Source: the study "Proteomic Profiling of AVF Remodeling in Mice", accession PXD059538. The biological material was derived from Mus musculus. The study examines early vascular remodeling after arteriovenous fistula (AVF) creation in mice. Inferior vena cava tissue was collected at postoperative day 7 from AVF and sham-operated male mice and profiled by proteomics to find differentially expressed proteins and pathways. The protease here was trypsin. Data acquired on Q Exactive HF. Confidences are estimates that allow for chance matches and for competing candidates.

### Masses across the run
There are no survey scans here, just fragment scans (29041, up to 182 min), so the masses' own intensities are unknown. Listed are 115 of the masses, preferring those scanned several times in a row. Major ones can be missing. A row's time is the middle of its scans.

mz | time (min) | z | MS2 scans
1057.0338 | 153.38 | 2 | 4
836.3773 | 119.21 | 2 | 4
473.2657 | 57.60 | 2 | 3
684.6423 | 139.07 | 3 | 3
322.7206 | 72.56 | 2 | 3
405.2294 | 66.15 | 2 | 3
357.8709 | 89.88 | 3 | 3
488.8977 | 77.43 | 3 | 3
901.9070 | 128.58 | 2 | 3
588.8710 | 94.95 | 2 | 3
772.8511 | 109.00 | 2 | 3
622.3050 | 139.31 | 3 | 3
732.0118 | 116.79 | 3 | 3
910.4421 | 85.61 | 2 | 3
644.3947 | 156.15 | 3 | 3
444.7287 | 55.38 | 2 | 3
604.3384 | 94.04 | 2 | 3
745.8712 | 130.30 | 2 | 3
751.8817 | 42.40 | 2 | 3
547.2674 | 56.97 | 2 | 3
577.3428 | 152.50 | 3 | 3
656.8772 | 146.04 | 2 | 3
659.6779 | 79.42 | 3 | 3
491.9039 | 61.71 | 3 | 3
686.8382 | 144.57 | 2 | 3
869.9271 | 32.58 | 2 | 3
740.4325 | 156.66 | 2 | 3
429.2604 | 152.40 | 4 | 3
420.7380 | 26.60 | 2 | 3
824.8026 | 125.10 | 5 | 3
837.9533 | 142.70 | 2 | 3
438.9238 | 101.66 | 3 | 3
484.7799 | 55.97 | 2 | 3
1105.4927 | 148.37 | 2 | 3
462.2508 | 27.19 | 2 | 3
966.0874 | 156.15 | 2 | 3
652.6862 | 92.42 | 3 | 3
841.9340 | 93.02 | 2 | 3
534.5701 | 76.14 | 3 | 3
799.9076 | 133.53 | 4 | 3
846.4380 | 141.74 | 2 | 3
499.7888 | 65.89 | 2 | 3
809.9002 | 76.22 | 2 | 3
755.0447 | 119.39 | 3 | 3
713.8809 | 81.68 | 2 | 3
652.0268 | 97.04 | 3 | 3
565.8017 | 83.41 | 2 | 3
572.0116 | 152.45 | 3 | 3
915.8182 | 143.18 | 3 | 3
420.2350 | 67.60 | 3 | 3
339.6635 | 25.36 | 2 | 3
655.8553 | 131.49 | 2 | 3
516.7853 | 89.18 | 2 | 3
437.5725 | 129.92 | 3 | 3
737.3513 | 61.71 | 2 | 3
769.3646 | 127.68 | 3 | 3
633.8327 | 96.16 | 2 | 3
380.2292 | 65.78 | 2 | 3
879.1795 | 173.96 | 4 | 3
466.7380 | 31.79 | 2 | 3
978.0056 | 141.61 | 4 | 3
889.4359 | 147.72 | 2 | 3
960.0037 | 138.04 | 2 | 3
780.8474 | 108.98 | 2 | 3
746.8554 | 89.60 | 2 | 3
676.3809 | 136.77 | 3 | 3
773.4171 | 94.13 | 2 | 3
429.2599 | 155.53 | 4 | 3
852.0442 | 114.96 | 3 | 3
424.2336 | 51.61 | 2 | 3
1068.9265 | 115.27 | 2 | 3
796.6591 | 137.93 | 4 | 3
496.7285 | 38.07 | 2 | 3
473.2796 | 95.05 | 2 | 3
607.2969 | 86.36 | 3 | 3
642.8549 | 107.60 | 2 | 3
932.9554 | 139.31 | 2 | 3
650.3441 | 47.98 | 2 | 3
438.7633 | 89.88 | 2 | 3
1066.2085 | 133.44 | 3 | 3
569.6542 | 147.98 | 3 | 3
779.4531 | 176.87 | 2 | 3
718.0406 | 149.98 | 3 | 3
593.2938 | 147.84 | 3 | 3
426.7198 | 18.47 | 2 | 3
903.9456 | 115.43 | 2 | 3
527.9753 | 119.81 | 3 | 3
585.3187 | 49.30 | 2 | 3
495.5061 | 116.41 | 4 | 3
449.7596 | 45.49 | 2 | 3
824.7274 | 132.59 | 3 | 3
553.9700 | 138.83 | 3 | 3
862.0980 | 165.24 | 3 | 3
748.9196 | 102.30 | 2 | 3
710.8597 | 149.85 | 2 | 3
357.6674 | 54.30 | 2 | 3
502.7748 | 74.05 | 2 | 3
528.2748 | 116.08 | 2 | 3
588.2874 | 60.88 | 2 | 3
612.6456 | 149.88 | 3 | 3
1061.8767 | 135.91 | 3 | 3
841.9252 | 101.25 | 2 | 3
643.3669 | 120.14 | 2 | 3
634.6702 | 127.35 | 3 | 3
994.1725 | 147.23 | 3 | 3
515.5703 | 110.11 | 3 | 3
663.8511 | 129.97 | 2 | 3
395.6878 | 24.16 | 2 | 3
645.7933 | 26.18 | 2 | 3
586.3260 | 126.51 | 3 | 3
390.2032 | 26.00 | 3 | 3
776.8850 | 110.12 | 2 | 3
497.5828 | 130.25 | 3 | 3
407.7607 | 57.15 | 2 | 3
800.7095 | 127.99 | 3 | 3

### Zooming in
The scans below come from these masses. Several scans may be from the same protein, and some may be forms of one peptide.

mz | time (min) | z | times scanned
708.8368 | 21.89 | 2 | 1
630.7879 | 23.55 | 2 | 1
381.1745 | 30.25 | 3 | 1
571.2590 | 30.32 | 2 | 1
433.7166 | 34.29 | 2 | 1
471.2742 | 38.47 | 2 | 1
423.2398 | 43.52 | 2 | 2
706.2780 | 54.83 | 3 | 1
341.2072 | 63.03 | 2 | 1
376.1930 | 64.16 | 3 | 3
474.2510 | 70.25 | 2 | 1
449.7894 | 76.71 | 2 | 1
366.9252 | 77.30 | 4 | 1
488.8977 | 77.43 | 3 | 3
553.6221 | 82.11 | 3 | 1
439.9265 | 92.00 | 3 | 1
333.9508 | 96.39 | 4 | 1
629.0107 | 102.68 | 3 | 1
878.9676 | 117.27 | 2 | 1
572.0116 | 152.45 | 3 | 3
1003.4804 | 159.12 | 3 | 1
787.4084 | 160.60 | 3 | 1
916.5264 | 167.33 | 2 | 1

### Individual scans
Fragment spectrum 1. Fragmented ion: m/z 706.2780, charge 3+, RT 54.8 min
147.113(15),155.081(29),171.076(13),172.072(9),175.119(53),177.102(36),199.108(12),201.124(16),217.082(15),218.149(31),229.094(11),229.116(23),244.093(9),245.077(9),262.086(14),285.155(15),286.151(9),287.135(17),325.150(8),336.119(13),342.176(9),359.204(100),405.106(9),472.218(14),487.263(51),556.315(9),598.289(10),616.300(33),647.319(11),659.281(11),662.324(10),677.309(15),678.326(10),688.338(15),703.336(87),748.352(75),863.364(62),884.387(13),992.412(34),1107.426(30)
Possible peptides: {"GDGQTC[Carbamidomethyl]YDIDEC[Carbamidomethyl]SEQPSR": 0.90}
Protein: Nidogen-1 (Nid1, P10493)
Marked peaks: 359.204 is y3 | 703.336 is y6 | 863.364 is y7 | 175.119 is y1 | 487.263 is y4 | 992.412 is y8 | 616.300 is y5 | 1107.426 is y9 | 229.116 is internal-DI | 287.135 is internal-GQT | 201.124 is internal-DI-28 | 217.082 is internal-SE | 262.086 is internal-TC[Carbamidomethyl] | 659.281 is y11-18^2 | 598.289 is y5-18 | 245.077 is internal-DE | 342.176 is y3-17 | 405.106 is internal-DEC[Carbamidomethyl]

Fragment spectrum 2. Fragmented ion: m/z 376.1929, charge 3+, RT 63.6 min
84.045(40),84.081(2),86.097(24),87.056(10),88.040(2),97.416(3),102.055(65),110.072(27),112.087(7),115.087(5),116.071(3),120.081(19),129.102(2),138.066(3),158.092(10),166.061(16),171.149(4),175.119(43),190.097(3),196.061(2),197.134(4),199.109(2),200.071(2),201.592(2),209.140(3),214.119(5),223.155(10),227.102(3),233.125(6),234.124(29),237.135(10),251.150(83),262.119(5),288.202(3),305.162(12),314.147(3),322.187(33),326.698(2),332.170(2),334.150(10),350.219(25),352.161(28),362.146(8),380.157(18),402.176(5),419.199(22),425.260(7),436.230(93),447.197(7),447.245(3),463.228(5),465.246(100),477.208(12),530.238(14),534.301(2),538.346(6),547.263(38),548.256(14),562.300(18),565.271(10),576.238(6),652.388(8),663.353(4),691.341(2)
Possible peptides: {"LHVDPENFR": 0.99}
Protein: Hemoglobin subunit beta-1 (Hbb-b1, P02088) (or a close relative)
Marked peaks: 465.246 is b4 | 436.230 is y3 | 251.150 is b2 | 102.055 is immonium E | 175.119 is y1 | 84.045 is immonium E-18 | 547.263 is y4-18 | 322.187 is y2 | 234.124 is internal-NF-28 | 352.161 is internal-HVD | 110.072 is immonium H | 350.219 is b3 | 86.097 is immonium L/I | 419.199 is y3-17 | 120.081 is immonium F | 562.300 is b5 | 305.162 is y2-17 | 87.056 is immonium N | 237.135 is internal-HV | 223.155 is a2 | 158.092 is y1-17 | 565.271 is y4 | 112.087 is immonium R-17 | 233.125 is b4^2 | 262.119 is internal-NF | 227.102 is internal-PE | 209.140 is internal-HV-28 | 88.040 is immonium D | 534.301 is a5 | 691.341 is b6 | 199.109 is internal-PE-28

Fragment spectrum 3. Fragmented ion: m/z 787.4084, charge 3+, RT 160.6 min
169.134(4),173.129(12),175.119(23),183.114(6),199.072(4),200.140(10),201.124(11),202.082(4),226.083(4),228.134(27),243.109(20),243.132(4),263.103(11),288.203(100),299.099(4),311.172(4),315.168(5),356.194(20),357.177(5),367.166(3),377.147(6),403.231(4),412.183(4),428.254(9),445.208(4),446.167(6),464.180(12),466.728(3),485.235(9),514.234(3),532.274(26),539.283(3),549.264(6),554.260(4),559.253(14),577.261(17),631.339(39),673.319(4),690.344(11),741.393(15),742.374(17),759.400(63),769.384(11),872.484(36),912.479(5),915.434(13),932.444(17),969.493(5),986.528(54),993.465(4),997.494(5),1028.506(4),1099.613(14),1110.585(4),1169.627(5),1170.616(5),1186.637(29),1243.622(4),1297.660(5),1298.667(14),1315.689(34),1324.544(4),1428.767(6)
Possible peptides: {"FDNSLINQIESLNIQVEDIR": 0.99}
Protein: Lysyl oxidase homolog 2 (Loxl2, P58022)
Marked peaks: 288.203 is y2 | 759.400 is y6 | 986.528 is y8 | 631.339 is y5 | 872.484 is y7 | 1315.689 is y11 | 1186.637 is y10 | 228.134 is internal-IN | 532.274 is y4 | 175.119 is y1 | 243.109 is internal-NQ | 356.194 is internal-INQ | 742.374 is y6-17 | 932.444 is b8 | 577.261 is b5 | 741.393 is y6-18 | 1099.613 is y9 | 1298.667 is y11-17 | 559.253 is b5-18 | 173.129 is internal-SL-28 | 464.180 is b4 | 690.344 is b6 | 201.124 is internal-SL | 263.103 is b2 | 200.140 is internal-IN-28 | 485.235 is internal-NQIE | 549.264 is a5 | 446.167 is b4-18 | 377.147 is b3 | 1428.767 is y12 | 183.114 is internal-SL-18 | 315.168 is internal-NSL | 969.493 is y8-17 | 1169.627 is y10-17 | 1297.660 is y11-18 | 357.177 is internal-QVE | 673.319 is b6-17 | 403.231 is y3 | 1028.506 is b9-17 | 243.132 is internal-IE | 202.082 is internal-NS

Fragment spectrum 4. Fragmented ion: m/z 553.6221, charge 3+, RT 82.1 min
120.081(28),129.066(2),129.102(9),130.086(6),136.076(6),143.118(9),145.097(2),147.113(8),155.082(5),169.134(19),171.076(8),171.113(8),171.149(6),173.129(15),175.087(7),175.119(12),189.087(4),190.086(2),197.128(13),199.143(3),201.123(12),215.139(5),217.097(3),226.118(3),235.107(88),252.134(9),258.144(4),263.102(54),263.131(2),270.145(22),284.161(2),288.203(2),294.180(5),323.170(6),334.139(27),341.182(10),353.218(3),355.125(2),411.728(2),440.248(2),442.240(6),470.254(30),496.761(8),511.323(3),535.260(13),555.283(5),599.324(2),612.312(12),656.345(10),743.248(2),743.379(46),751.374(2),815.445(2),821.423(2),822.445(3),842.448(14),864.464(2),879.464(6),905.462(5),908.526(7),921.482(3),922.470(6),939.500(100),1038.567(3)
Possible peptides: {"DFAVSTVPVSGSSHLR": 0.99}
Protein: Putative hydrolase DDAH2 (Ddah2, Q99LD8)
Marked peaks: 939.500 is y9 | 235.107 is a2 | 263.102 is b2 | 743.379 is y7 | 470.254 is y9^2 | 120.081 is immonium F | 334.139 is b3 | 169.134 is internal-VP-28 | 173.129 is internal-TV-28 | 842.448 is y8 | 197.128 is internal-VP | 175.119 is y1 | 201.123 is internal-TV | 341.182 is internal-PVSG | 656.345 is y6 | 143.118 is internal-AV-28 | 171.076 is internal-ST-18 | 171.113 is internal-AV | 922.470 is y9-17 | 189.087 is internal-ST | 258.144 is internal-AVS | 1038.567 is y10 | 921.482 is y9-18 | 599.324 is y5 | 284.161 is internal-PVS | 288.203 is y2

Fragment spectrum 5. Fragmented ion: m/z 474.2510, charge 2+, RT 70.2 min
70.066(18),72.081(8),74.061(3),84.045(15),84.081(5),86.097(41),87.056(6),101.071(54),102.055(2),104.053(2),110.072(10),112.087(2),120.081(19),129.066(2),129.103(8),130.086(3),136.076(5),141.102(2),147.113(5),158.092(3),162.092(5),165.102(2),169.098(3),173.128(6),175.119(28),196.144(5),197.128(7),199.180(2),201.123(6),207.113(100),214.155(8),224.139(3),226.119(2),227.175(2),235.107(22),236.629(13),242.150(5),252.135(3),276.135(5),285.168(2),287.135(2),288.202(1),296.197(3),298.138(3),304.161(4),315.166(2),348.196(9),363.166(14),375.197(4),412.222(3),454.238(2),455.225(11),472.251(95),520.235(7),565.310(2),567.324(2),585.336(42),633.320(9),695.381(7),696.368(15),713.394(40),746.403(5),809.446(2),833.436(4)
Possible peptides: {"SFQLPAER": 0.99}
Protein: Nidogen-1 (Nid1, P10493)
Marked peaks: 207.113 is a2 | 472.251 is y4 | 101.071 is immonium Q | 585.336 is y5 | 86.097 is immonium L/I | 713.394 is y6 | 175.119 is y1 | 235.107 is b2 | 120.081 is immonium F | 70.066 is immonium P | 696.368 is y6-17 | 84.045 is immonium E-18 | 363.166 is b3 | 236.629 is y4^2 | 455.225 is y4-17 | 348.196 is y6-18^2 | 214.155 is internal-QL-28 | 695.381 is y6-18 | 276.135 is internal-FQ | 242.150 is internal-QL | 304.161 is y2 | 375.197 is y3 | 298.138 is internal-PAE | 158.092 is y1-17 | 169.098 is internal-PA | 102.055 is immonium E | 112.087 is immonium R-17 | 287.135 is y2-17 | 567.324 is y5-18 | 454.238 is y4-18 | 141.102 is internal-PA-28

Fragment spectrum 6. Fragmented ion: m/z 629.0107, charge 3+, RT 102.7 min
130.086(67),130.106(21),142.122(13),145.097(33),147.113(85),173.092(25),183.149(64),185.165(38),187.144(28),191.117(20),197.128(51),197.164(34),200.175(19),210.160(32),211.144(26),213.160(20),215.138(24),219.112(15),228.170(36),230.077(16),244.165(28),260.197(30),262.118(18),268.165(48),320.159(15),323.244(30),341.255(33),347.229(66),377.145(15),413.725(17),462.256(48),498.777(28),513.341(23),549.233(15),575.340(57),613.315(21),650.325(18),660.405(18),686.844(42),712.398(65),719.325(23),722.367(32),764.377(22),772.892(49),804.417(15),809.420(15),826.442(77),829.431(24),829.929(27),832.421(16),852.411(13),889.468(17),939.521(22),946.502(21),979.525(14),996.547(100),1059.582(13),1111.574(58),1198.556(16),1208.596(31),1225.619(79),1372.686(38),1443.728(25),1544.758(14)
Possible peptides: {"KVITAFNDGLNHLDSLK": 0.99}
Protein: Hemoglobin subunit beta-1 (Hbb-b1, P02088) (or a close relative)
Marked peaks: 996.547 is y9 | 147.113 is y1 | 1225.619 is y11 | 826.442 is y7 | 130.086 is y1-17 | 347.229 is y3 | 712.398 is y6 | 1111.574 is y10 | 575.340 is y5 | 197.128 is internal-IT-18 | 772.892 is y14^2 | 462.256 is y4 | 686.844 is y12^2 | 1372.686 is y12 | 185.165 is internal-VI-28 | 228.170 is b2 | 145.097 is internal-TA-28 | 341.255 is b3 | 210.160 is b2-18 | 722.367 is y13^2 | 1208.596 is y11-17 | 323.244 is b3-18 | 260.197 is y2 | 187.144 is internal-IT-28 | 498.777 is y9^2 | 829.929 is y15^2 13C | 211.144 is b2-17 | 173.092 is internal-TA | 1443.728 is y13 | 829.431 is y15^2 | 215.138 is internal-IT | 513.341 is b5 | 939.521 is y8 | 764.377 is y14-17^2 | 946.502 is b9 | 613.315 is y11^2 | 191.117 is internal-AF-28 | 213.160 is internal-VI | 200.175 is a2 | 660.405 is b6 | 262.118 is internal-FN | 413.725 is y7^2 | 230.077 is internal-ND | 320.159 is internal-TAF | 377.145 is internal-FND | 809.420 is y7-17 | 219.112 is internal-AF | 804.417 is b15-18^2 | 1544.758 is y14 | 979.525 is y9-17 | 1059.582 is b10

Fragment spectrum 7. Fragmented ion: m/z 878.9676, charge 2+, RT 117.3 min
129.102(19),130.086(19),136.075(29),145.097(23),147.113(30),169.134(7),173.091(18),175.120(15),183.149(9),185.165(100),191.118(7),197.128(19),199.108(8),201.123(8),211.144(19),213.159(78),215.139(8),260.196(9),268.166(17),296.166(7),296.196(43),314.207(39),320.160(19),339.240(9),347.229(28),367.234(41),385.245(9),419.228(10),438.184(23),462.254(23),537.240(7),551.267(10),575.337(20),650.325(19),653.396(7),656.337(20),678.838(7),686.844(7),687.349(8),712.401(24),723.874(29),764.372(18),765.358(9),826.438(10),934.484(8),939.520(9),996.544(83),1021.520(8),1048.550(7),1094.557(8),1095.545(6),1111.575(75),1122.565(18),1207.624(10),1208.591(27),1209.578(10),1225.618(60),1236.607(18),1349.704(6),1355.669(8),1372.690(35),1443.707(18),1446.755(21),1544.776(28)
Compared with scan 6, the neutral mass is about 128.09 Da lighter. Recurring here: scan 6's y8, y9, y10, y11, y12, y12^2, y13 and y14. Moved by the same mass: that scan's b3 to 213.159 (b2 here), b5 to 385.245 (b4 here).
Possible peptides: {"VITAFNDGLNHLDSLK": 0.99}
Protein: Hemoglobin subunit beta-1 (Hbb-b1, P02088) (or a close relative)
Marked peaks: 185.165 is a2 | 996.544 is y9 | 213.159 is b2 | 1111.575 is y10 | 1225.618 is y11 | 296.196 is b3-18 | 367.234 is b4-18 | 314.207 is b3 | 1372.690 is y12 | 147.113 is y1 | 1544.776 is y14 | 347.229 is y3 | 1208.591 is y11-17 | 712.401 is y6 | 145.097 is internal-TA-28 | 462.254 is y4 | 575.337 is y5 | 320.160 is internal-TAF | 130.086 is y1-17 | 197.128 is internal-IT-18 | 129.102 is y1-18 | 764.372 is y14-17^2 | 173.091 is internal-TA | 1443.707 is y13 | 826.438 is y7 | 385.245 is b4 | 939.520 is y8 | 260.196 is y2 | 215.139 is internal-IT | 1355.669 is y12-17 | 1094.557 is y10-17 | 687.349 is y12^2 13C | 201.123 is internal-SL | 686.844 is y12^2

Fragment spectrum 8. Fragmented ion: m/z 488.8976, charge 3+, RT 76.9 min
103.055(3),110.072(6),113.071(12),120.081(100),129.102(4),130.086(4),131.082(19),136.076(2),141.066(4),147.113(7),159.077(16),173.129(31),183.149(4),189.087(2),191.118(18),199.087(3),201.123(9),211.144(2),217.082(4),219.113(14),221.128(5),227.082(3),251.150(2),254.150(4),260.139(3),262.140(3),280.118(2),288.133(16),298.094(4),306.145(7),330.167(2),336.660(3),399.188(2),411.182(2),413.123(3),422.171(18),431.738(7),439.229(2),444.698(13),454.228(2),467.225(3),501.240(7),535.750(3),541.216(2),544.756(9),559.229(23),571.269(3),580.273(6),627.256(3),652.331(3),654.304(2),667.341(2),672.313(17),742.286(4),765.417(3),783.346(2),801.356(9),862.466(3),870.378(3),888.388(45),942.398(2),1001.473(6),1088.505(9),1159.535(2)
Possible peptides: {"GTFASLSELHC[Carbamidomethyl]DK": 0.99}
Protein: Hemoglobin subunit beta-1 (Hbb-b1, P02088) (or a close relative)
Marked peaks: 120.081 is immonium F | 888.388 is y7 | 173.129 is internal-SL-28 | 559.229 is y4 | 131.082 is a2 | 422.171 is y3 | 191.118 is internal-FA-28 | 672.313 is y5 | 288.133 is b3-18 | 159.077 is b2 | 219.113 is internal-FA | 444.698 is y7^2 | 544.756 is y9^2 | 801.356 is y6 | 201.123 is internal-SL | 1088.505 is y9 | 306.145 is b3 | 501.240 is y8^2 | 147.113 is y1 | 580.273 is y10^2 | 110.072 is immonium H | 1001.473 is y8 | 141.066 is b2-18 | 129.102 is y1-18 | 130.086 is y1-17 | 217.082 is internal-SE | 467.225 is internal-SELH | 336.660 is y5^2 | 535.750 is y9-18^2 | 870.378 is y7-18 | 413.123 is internal-HC[Carbamidomethyl]D | 571.269 is y10-18^2 | 262.140 is y2 | 541.216 is y4-18 | 280.118 is y4^2 | 783.346 is y6-18 | 330.167 is internal-LSE | 251.150 is internal-LH | 654.304 is y5-18 | 1159.535 is y10 | 411.182 is internal-LHC[Carbamidomethyl] | 189.087 is internal-SE-28

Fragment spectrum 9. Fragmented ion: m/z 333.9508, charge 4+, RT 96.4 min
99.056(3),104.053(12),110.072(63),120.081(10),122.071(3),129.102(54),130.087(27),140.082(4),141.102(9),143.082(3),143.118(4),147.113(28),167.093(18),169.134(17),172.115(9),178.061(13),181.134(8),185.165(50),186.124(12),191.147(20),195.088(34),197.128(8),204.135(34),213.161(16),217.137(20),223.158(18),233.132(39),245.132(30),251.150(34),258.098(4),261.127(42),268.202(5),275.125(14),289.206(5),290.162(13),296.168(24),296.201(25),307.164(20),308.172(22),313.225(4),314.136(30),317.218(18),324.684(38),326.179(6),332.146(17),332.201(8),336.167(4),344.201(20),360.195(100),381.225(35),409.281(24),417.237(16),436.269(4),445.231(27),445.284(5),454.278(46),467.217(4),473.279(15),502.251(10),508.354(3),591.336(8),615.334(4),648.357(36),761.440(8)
Possible peptides: {"M[Oxidation]IVIVLGHHLGK": 0.99}
Protein: Hemoglobin subunit beta-1 (Hbb-b1, P02088) (or a close relative)
Marked peaks: 360.195 is b3 | 110.072 is immonium H | 129.102 is y1-18 | 185.165 is internal-IV-28 | 454.278 is y4 | 261.127 is b2 | 233.132 is a2 | 324.684 is y6^2 | 648.357 is y6 | 381.225 is y7^2 | 251.150 is internal-HL | 195.088 is internal-GH | 204.135 is y2 | 147.113 is y1 | 130.087 is y1-17 | 445.231 is internal-LGHH | 409.281 is b4-64 | 296.168 is y5^2 | 308.172 is internal-LGH | 167.093 is internal-GH-28 | 317.218 is y3 | 332.146 is internal-GHH | 213.161 is internal-IV | 473.279 is b4 | 275.125 is internal-HH | 104.053 is immonium M | 186.124 is y2-18 | 197.128 is b2-64 | 761.440 is y7 | 591.336 is y5 | 332.201 is a3 | 445.284 is a4 | 436.269 is y4-18

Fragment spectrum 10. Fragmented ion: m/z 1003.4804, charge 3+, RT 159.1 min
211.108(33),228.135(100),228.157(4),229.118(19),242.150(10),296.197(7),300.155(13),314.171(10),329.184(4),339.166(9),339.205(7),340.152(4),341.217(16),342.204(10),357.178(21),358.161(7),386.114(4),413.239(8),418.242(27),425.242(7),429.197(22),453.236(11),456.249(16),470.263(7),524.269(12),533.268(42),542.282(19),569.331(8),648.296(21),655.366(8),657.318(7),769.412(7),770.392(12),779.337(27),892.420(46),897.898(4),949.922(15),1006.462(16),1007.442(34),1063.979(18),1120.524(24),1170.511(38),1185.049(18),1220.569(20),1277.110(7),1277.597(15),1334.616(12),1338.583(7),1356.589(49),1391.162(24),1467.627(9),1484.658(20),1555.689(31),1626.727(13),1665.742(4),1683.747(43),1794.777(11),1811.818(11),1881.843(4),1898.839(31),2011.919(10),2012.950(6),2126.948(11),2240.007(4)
Possible peptides: {"VQLDLAEIDLSQGAAQWYDLMDDRDK": 0.99}
Protein: Extended synaptotagmin-1 (Esyt1, Q3U7R1)
Marked peaks: 228.135 is b2 | 1356.589 is y10 | 892.420 is y7 | 1683.747 is y14 | 533.268 is y4 | 1170.511 is y9 | 1007.442 is y8 | 211.108 is b2-17 | 1555.689 is y12 | 1898.839 is y16 | 779.337 is y6 | 418.242 is y3 | 1120.524 is y19^2 | 1391.162 is y24^2 | 429.197 is internal-DLAE | 357.178 is internal-QLD | 648.296 is y5 | 1484.658 is y11 | 1220.569 is y21^2 | 229.118 is internal-LD | 1185.049 is y20^2 | 1063.979 is y18^2 | 1006.462 is y17^2 | 456.249 is b4 | 341.217 is b3 | 949.922 is y16^2 | 300.155 is internal-DLA | 1626.727 is y13 | 1334.616 is y23^2 | 2126.948 is y18 | 1794.777 is y15-17 | 1811.818 is y15 | 2011.919 is y17 | 242.150 is internal-QL | 342.204 is internal-LDL | 314.171 is internal-LAE | 1467.627 is y11-17 | 413.239 is internal-LDLA | 569.331 is b5 | 470.263 is internal-QLDL | 1338.583 is y10-18 | 358.161 is internal-EID | 769.412 is b7 | 1277.110 is y22^2 | 340.152 is internal-EID-18 | 329.184 is internal-LSQ | 897.898 is y15-17^2 | 1665.742 is y14-18

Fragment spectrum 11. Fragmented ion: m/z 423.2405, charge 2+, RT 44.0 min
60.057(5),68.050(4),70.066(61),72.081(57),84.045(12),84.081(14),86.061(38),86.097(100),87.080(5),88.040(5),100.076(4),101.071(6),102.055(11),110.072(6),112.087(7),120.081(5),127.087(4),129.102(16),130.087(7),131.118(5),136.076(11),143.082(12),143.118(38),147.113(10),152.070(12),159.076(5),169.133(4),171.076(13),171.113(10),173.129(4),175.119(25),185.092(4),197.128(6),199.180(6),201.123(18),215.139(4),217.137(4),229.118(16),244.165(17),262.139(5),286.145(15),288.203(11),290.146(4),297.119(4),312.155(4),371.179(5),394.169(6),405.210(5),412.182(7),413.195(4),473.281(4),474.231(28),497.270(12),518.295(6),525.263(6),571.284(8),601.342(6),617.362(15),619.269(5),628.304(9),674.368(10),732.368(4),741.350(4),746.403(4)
Possible peptides: {"VEVLTER": 0.95}
Protein: Lysyl oxidase homolog 2 (Loxl2, P58022)
Marked peaks: 86.097 is immonium L/I | 72.081 is immonium V | 175.119 is y1 | 201.123 is a2 | 229.118 is b2 | 617.362 is y5 | 84.045 is immonium E-18 | 102.055 is immonium E | 112.087 is immonium R-17 | 518.295 is y4 | 405.210 is y3 | 746.403 is y6

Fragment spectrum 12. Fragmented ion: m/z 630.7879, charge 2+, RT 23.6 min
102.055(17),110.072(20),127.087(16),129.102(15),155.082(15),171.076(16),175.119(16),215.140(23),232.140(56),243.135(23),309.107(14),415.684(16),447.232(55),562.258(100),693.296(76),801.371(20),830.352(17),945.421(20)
Possible peptides: {"IETSHMDGTNR": 0.99}
Protein: Nidogen-1 (Nid1, P10493)
Marked peaks: 562.258 is y5 | 693.296 is y6 | 447.232 is y4 | 243.135 is b2 | 215.140 is a2 | 110.072 is immonium H | 830.352 is y7 | 102.055 is immonium E | 175.119 is y1 | 415.684 is y7^2

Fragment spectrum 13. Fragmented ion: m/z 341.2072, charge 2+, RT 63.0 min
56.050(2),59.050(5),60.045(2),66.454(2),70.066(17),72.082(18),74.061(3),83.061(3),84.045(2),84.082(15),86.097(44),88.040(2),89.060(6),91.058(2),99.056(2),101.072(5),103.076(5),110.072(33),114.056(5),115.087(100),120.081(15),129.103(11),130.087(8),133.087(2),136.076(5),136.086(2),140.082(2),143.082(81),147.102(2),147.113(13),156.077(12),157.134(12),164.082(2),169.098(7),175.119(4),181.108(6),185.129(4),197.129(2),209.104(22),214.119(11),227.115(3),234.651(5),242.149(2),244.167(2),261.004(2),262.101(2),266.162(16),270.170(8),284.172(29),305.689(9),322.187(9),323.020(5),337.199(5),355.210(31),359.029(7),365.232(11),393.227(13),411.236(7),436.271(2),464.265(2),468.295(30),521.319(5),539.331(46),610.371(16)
Possible peptides: {"AAALAHK": 0.99}
Protein: a variant or close relative of Hemoglobin subunit beta-1 (Hbb-b1, P02088)
Marked peaks: 115.087 is a2 | 143.082 is b2 | 539.331 is y5 | 86.097 is immonium L/I | 110.072 is immonium H | 355.210 is y3 | 468.295 is y4 | 284.172 is y2 | 209.104 is internal-AH | 610.371 is y6 | 266.162 is y2-18 | 84.082 is immonium K-17 | 147.113 is y1 | 393.227 is internal-ALAH | 157.134 is internal-AL-28 | 129.103 is y1-18 | 214.119 is b3 | 322.187 is internal-LAH | 305.689 is y6^2 | 130.087 is y1-17 | 270.170 is y5^2 | 181.108 is internal-AH-28 | 234.651 is y4^2 | 337.199 is y3-18 | 185.129 is internal-AL

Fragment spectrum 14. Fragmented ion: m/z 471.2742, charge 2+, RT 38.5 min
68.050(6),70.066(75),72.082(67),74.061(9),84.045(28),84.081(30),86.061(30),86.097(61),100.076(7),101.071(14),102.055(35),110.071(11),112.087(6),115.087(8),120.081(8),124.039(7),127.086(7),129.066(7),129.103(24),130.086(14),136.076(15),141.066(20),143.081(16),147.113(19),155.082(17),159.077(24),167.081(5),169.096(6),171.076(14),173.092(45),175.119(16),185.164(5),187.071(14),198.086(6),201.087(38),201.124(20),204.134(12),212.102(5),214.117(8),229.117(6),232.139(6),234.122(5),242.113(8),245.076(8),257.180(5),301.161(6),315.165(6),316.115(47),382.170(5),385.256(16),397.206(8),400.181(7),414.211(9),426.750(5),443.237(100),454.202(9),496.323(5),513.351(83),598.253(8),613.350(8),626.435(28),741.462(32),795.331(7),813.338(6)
Possible peptides: {"AEDLPLRK": 0.95}
Protein: Extended synaptotagmin-1 (Esyt1, Q3U7R1)
Marked peaks: 513.351 is y4 | 70.066 is immonium P | 86.097 is immonium L/I | 316.115 is b3 | 173.092 is a2 | 201.087 is b2 | 102.055 is immonium E | 741.462 is y6 | 84.081 is immonium K-17 | 84.045 is immonium E-18 | 626.435 is y5 | 129.103 is y1-18 | 147.113 is y1 | 130.086 is y1-17 | 112.087 is immonium R-17 | 496.323 is y4-17 | 426.750 is y7-18^2 | 257.180 is y4^2

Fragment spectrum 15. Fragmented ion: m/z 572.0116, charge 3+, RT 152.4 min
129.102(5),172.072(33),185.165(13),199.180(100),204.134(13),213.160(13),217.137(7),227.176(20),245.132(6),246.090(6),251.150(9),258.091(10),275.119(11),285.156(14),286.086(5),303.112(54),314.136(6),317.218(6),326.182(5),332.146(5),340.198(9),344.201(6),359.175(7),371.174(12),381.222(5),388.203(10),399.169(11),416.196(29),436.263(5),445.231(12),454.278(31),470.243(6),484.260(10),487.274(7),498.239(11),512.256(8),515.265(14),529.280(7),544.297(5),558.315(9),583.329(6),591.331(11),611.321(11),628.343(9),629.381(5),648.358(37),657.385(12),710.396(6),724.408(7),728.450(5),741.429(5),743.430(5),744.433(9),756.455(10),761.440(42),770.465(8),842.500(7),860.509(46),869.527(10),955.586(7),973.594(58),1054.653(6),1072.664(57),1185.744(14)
Compared with scan 9, the neutral mass is about 381.24 Da heavier. The peaks in common include that scan's y2, y3, y4, y5, y6, y7 and y7^2. Moved by the same mass: that scan's b3 to 741.429 (b7 here).
Possible peptides: {"LLGNMIVIVLGHHLGK": 0.99}
Protein: Hemoglobin subunit beta-1 (Hbb-b1, P02088) (or a close relative)
Marked peaks: 199.180 is a2 | 973.594 is y9 | 1072.664 is y10 | 303.112 is internal-GNM | 860.509 is y8 | 761.440 is y7 | 648.358 is y6 | 172.072 is internal-GN | 454.278 is y4 | 416.196 is internal-LGNM | 227.176 is b2 | 285.156 is internal-LGN | 1185.744 is y11 | 185.165 is internal-IV-28 | 213.160 is internal-IV | 204.134 is y2 | 445.231 is internal-LGHH | 591.331 is y5 | 744.433 is y14^2 | 251.150 is internal-HL | 512.256 is b5-17 | 529.280 is b5 | 359.175 is internal-NMI | 217.137 is internal-MI-28 | 724.408 is b7-17 | 317.218 is y3 | 245.132 is internal-MI | 344.201 is internal-MIV | 246.090 is internal-NM | 381.222 is y7^2 | 332.146 is internal-GHH | 436.263 is y4-18 | 129.102 is y1-18 | 741.429 is b7

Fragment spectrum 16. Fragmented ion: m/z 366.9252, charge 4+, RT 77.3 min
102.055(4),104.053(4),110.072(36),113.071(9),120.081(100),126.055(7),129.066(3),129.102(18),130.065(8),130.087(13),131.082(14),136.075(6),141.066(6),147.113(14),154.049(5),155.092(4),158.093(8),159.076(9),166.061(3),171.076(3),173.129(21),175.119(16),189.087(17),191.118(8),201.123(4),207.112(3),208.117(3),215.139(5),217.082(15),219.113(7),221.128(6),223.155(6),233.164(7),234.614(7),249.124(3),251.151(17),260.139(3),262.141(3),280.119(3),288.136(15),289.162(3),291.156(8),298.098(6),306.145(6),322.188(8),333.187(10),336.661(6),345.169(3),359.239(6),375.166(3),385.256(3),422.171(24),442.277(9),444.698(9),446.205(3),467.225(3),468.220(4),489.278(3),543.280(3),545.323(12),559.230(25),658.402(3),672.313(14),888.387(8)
The same neutral mass as scan 8, at another charge and at about the same time. Recurring here: scan 8's y2, y3, y4, y4^2, y5, y5^2, y7 and y7^2.
Possible peptides: {"GTFASLSELHC[Carbamidomethyl]DK": 0.99}
Protein: Hemoglobin subunit beta-1 (Hbb-b1, P02088) (or a close relative)
Marked peaks: 120.081 is immonium F | 110.072 is immonium H | 559.230 is y4 | 422.171 is y3 | 173.129 is internal-SL-28 | 129.102 is y1-18 | 251.151 is internal-LH | 189.087 is internal-SE-28 | 217.082 is internal-SE | 288.136 is b3-18 | 672.313 is y5 | 131.082 is a2 | 147.113 is y1 | 130.087 is y1-17 | 159.076 is b2 | 444.698 is y7^2 | 888.387 is y7 | 191.118 is internal-FA-28 | 219.113 is internal-FA | 221.128 is internal-TF-28 | 298.098 is internal-HC[Carbamidomethyl] | 223.155 is internal-LH-28 | 336.661 is y5^2 | 306.145 is b3 | 141.066 is b2-18 | 102.055 is immonium E | 201.123 is internal-SL | 262.141 is y2 | 280.119 is y4^2 | 446.205 is b5-18 | 467.225 is internal-SELH | 249.124 is internal-TF

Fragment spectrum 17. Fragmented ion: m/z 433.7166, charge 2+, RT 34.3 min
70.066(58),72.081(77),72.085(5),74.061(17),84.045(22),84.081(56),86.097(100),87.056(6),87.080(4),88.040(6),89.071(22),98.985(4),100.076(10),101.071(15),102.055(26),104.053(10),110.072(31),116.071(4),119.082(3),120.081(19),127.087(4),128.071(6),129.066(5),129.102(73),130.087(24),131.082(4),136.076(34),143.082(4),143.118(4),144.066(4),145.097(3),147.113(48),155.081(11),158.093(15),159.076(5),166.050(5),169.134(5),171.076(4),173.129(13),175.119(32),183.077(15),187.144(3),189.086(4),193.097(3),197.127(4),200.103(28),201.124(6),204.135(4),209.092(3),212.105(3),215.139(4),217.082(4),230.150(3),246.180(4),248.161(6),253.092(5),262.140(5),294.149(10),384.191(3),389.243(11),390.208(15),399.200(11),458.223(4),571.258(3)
Possible peptides: no peptide assigned

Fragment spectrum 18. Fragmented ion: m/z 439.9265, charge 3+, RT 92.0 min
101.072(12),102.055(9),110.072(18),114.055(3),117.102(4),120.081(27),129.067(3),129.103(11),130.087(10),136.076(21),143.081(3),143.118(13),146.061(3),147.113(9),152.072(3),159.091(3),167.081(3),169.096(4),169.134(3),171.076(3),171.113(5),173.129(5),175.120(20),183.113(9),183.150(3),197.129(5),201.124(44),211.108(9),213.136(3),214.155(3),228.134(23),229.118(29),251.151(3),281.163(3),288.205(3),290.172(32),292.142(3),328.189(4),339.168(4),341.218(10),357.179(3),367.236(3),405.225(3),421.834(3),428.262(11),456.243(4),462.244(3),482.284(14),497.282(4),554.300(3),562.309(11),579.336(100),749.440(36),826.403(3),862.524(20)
Possible peptides: {"VEVQIGIPGHLR": 0.99}
Protein: Lysyl oxidase homolog 3 (Loxl3, Q9Z175)
Marked peaks: 579.336 is y5 | 201.124 is a2 | 749.440 is y7 | 290.172 is y5^2 | 229.118 is b2 | 228.134 is internal-VQ | 175.120 is y1 | 862.524 is y8 | 110.072 is immonium H | 482.284 is y4 | 143.118 is internal-IG-28 | 101.072 is immonium Q | 562.309 is y5-17 | 341.218 is internal-VQI | 102.055 is immonium E | 211.108 is b2-18 | 171.113 is internal-IG | 328.189 is b3 | 456.243 is b4 | 339.168 is internal-EVQ-18 | 288.205 is y2 | 357.179 is internal-EVQ | 292.142 is internal-PGH | 405.225 is internal-IPGH | 213.136 is y3^2 | 251.151 is internal-HL

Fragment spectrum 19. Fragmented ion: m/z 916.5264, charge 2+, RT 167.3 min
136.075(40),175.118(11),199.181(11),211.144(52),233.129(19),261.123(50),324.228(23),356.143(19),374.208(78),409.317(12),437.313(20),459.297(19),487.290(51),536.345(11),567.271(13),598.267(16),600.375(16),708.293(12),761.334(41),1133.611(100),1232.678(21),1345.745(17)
Possible peptides: {"YPLIIVPEEIEYLLK": 0.90}
Protein: Switch-associated protein 70 (Swap70, Q6A028)
Marked peaks: 1133.611 is y9 | 374.208 is b3 | 211.144 is internal-PL | 487.290 is b4 | 261.123 is b2 | 761.334 is internal-PEEIEY | 136.075 is immonium Y | 324.228 is internal-PLI | 1232.678 is y10 | 437.313 is internal-PLII | 459.297 is a4 | 356.143 is internal-PEE | 233.129 is a2 | 600.375 is b5 | 536.345 is y4

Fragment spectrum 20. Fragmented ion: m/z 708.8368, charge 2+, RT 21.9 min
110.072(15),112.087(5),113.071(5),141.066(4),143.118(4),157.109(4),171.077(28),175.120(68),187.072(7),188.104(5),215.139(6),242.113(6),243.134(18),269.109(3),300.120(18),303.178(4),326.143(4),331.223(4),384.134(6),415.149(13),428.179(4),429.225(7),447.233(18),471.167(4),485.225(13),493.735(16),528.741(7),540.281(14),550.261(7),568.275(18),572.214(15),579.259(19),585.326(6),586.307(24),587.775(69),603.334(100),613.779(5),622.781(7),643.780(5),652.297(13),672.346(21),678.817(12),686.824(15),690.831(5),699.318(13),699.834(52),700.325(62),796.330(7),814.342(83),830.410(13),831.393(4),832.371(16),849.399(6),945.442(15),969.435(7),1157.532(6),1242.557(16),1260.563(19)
Against scan 12, this peptide measures about 156.10 Da heavier. The peaks in common include scan 12's b2 and y1. Shifted by that mass, divided by the ion's charge: that scan's y4 to 603.334 (y5 here), y6 to 849.399 (y7 here), y7^2 to 493.735 (y8^2 here).
Possible peptides: {"IETSHMDGTNRR": 0.99}
Protein: Nidogen-1 (Nid1, P10493)
Marked peaks: 603.334 is y5 | 814.342 is b7 | 587.775 is y10^2 | 175.120 is y1 | 700.325 is precursor-17^2 | 699.834 is precursor-18^2 | 586.307 is y5-17 | 579.259 is y10-17^2 | 243.134 is b2 | 568.275 is b5 | 493.735 is y8^2 | 1242.557 is b11 | 832.371 is y7-17 | 110.072 is immonium H | 540.281 is a5 | 485.225 is y8-17^2 | 699.318 is b6 | 652.297 is y11^2 | 550.261 is b5-18 | 528.741 is y9-17^2 | 429.225 is internal-GTNR | 969.435 is y8-17 | 796.330 is b7-18 | 215.139 is a2 | 384.134 is internal-HMD | 585.326 is y5-18 | 849.399 is y7 | 643.780 is y11-17^2 | 112.087 is immonium R-17 | 471.167 is internal-SHMD | 831.393 is y7-18 | 157.109 is y1-18 | 331.223 is y2 | 269.109 is internal-HM

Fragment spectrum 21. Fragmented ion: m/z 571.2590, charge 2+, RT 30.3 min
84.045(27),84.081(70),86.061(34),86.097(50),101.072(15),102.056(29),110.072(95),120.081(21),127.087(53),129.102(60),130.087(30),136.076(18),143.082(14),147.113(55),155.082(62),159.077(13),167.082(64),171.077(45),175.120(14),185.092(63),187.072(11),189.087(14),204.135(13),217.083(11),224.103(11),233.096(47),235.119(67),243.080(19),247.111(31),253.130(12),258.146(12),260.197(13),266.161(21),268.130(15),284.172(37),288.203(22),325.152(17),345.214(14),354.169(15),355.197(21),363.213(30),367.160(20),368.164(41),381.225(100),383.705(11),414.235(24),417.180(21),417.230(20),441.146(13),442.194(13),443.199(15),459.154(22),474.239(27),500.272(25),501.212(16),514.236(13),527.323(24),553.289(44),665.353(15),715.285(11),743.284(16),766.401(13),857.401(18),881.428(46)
Possible peptides: {"EMDTFHPHK": 0.99}
Protein: Nidogen-1 (Nid1, P10493)
Marked peaks: 381.225 is y3 | 110.072 is immonium H | 84.081 is immonium K-17 | 129.102 is y1-18 | 147.113 is y1 | 233.096 is a2 | 881.428 is y7 | 284.172 is y2 | 130.087 is y1-17 | 363.213 is y3-18 | 102.056 is a1 | 84.045 is immonium E-18 | 500.272 is y4-18 | 459.154 is b4-18 | 266.161 is y2-18 | 120.081 is immonium F | 243.080 is b2-18 | 743.284 is b6-18 | 501.212 is internal-DTFH | 665.353 is y5 | 766.401 is y6 | 383.705 is y6^2

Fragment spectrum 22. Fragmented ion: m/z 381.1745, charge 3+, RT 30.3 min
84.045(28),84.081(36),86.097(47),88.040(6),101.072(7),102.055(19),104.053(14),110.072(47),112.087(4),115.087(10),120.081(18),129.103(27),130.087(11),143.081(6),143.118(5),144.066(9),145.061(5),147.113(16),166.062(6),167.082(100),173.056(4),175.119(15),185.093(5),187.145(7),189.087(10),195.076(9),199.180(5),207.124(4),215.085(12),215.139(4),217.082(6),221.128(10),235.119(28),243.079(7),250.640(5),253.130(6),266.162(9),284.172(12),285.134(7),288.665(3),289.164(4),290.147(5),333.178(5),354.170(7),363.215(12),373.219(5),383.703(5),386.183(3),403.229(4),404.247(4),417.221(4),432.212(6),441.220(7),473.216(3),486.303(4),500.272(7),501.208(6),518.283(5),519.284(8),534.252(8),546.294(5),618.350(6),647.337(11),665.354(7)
The same neutral mass as scan 21, in a different charge state and at about the same time. The peaks in common include scan 21's y1, y2, y5 and y6^2.
Possible peptides: {"EMDTFHPHK": 0.99}
Protein: Nidogen-1 (Nid1, P10493)
Marked peaks: 110.072 is immonium H | 84.081 is immonium K-17 | 84.045 is immonium E-18 | 129.103 is y1-18 | 102.055 is a1 | 120.081 is immonium F | 147.113 is y1 | 104.053 is immonium M | 284.172 is y2 | 363.215 is y3-18 | 130.087 is y1-17 | 266.162 is y2-18 | 500.272 is y4-18 | 441.220 is y7^2 | 243.079 is b2-18 | 665.354 is y5 | 88.040 is immonium D | 432.212 is y7-18^2 | 501.208 is internal-DTFH | 518.283 is y4 | 333.178 is y5^2 | 383.703 is y6^2 | 386.183 is internal-TFH

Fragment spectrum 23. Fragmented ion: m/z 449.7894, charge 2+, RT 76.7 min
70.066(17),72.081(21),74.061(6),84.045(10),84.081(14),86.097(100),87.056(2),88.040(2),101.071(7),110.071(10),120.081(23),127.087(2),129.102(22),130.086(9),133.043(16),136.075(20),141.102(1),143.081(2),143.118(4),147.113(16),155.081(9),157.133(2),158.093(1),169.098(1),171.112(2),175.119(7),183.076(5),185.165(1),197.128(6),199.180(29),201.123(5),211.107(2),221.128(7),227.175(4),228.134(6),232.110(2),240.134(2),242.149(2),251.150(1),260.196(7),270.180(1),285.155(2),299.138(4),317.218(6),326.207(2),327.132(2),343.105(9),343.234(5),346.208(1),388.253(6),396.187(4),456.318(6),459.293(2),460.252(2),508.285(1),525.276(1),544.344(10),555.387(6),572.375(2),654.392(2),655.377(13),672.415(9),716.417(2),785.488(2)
Possible peptides: {"LLQGVAGLK": 0.99}
Protein: Consortin (Cnst, Q8CBC4)
Marked peaks: 86.097 is immonium L/I | 199.180 is a2 | 129.102 is y1-18 | 72.081 is immonium V | 147.113 is y1 | 84.081 is immonium K-17 | 655.377 is y7-17 | 544.344 is y6 | 84.045 is immonium Q-17 | 130.086 is y1-17 | 260.196 is y2 | 101.071 is immonium Q | 388.253 is y4 | 228.134 is internal-GVA | 317.218 is y3 | 227.175 is b2 | 143.118 is internal-VA-28 | 242.149 is internal-LQ | 785.488 is y8 | 171.112 is internal-VA | 285.155 is internal-QGV

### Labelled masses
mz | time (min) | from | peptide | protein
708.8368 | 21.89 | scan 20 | IETSHMDGTNRR | Nid1
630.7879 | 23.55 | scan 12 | IETSHMDGTNR | Nid1
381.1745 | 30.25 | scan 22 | EMDTFHPHK | Nid1
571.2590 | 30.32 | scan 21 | EMDTFHPHK | Nid1
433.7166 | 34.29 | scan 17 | unknown | -
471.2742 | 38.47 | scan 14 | AEDLPLRK | Esyt1
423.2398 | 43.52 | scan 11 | VEVLTER | Loxl2
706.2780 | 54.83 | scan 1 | GDGQTC[Carbamidomethyl]YDIDEC[Carbamidomethyl]SEQPSR | Nid1
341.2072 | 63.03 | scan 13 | AAALAHK | a variant or close relative of Hbb-b1
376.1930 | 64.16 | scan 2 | LHVDPENFR | Hbb-b1 (or a close relative)
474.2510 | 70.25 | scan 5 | SFQLPAER | Nid1
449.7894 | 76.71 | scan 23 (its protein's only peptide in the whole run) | LLQGVAGLK | Cnst (rests on one peptide)
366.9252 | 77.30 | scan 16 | GTFASLSELHC[Carbamidomethyl]DK | Hbb-b1 (or a close relative)
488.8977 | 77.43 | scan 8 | GTFASLSELHC[Carbamidomethyl]DK | Hbb-b1 (or a close relative)
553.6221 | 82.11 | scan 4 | DFAVSTVPVSGSSHLR | Ddah2
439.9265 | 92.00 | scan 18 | VEVQIGIPGHLR | Loxl3
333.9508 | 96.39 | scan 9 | M[Oxidation]IVIVLGHHLGK | Hbb-b1 (or a close relative)
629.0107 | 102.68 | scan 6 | KVITAFNDGLNHLDSLK | Hbb-b1 (or a close relative)
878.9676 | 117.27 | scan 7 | VITAFNDGLNHLDSLK | Hbb-b1 (or a close relative)
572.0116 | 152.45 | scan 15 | LLGNMIVIVLGHHLGK | Hbb-b1 (or a close relative)
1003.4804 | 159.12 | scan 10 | VQLDLAEIDLSQGAAQWYDLMDDRDK | Esyt1
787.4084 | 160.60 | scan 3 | FDNSLINQIESLNIQVEDIR | Loxl2
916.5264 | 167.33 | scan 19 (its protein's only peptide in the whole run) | YPLIIVPEEIEYLLK | Swap70 (rests on one peptide)

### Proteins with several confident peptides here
- Scans 1, 5, 12, 20, 21 and 22: 5 peptides of Nidogen-1 (Nid1, P10493). These scans cover residues 350-357, 701-718, 1088-1099 and 1181-1189 of its 1245 residues.
- Scans 2, 6, 7, 8, 9, 13, 15 and 16: 7 peptides of Hemoglobin subunit beta-1 (Hbb-b1, P02088) or of its close relatives.
- Scans 3 and 11: 2 peptides of Lysyl oxidase homolog 2 (Loxl2, P58022). These scans cover residues 171-190 and 451-457 of its 776 residues.
- Scans 10 and 14: 2 peptides of Extended synaptotagmin-1 (Esyt1, Q3U7R1). These scans cover residues 794-801 and 1064-1089 of its 1092 residues.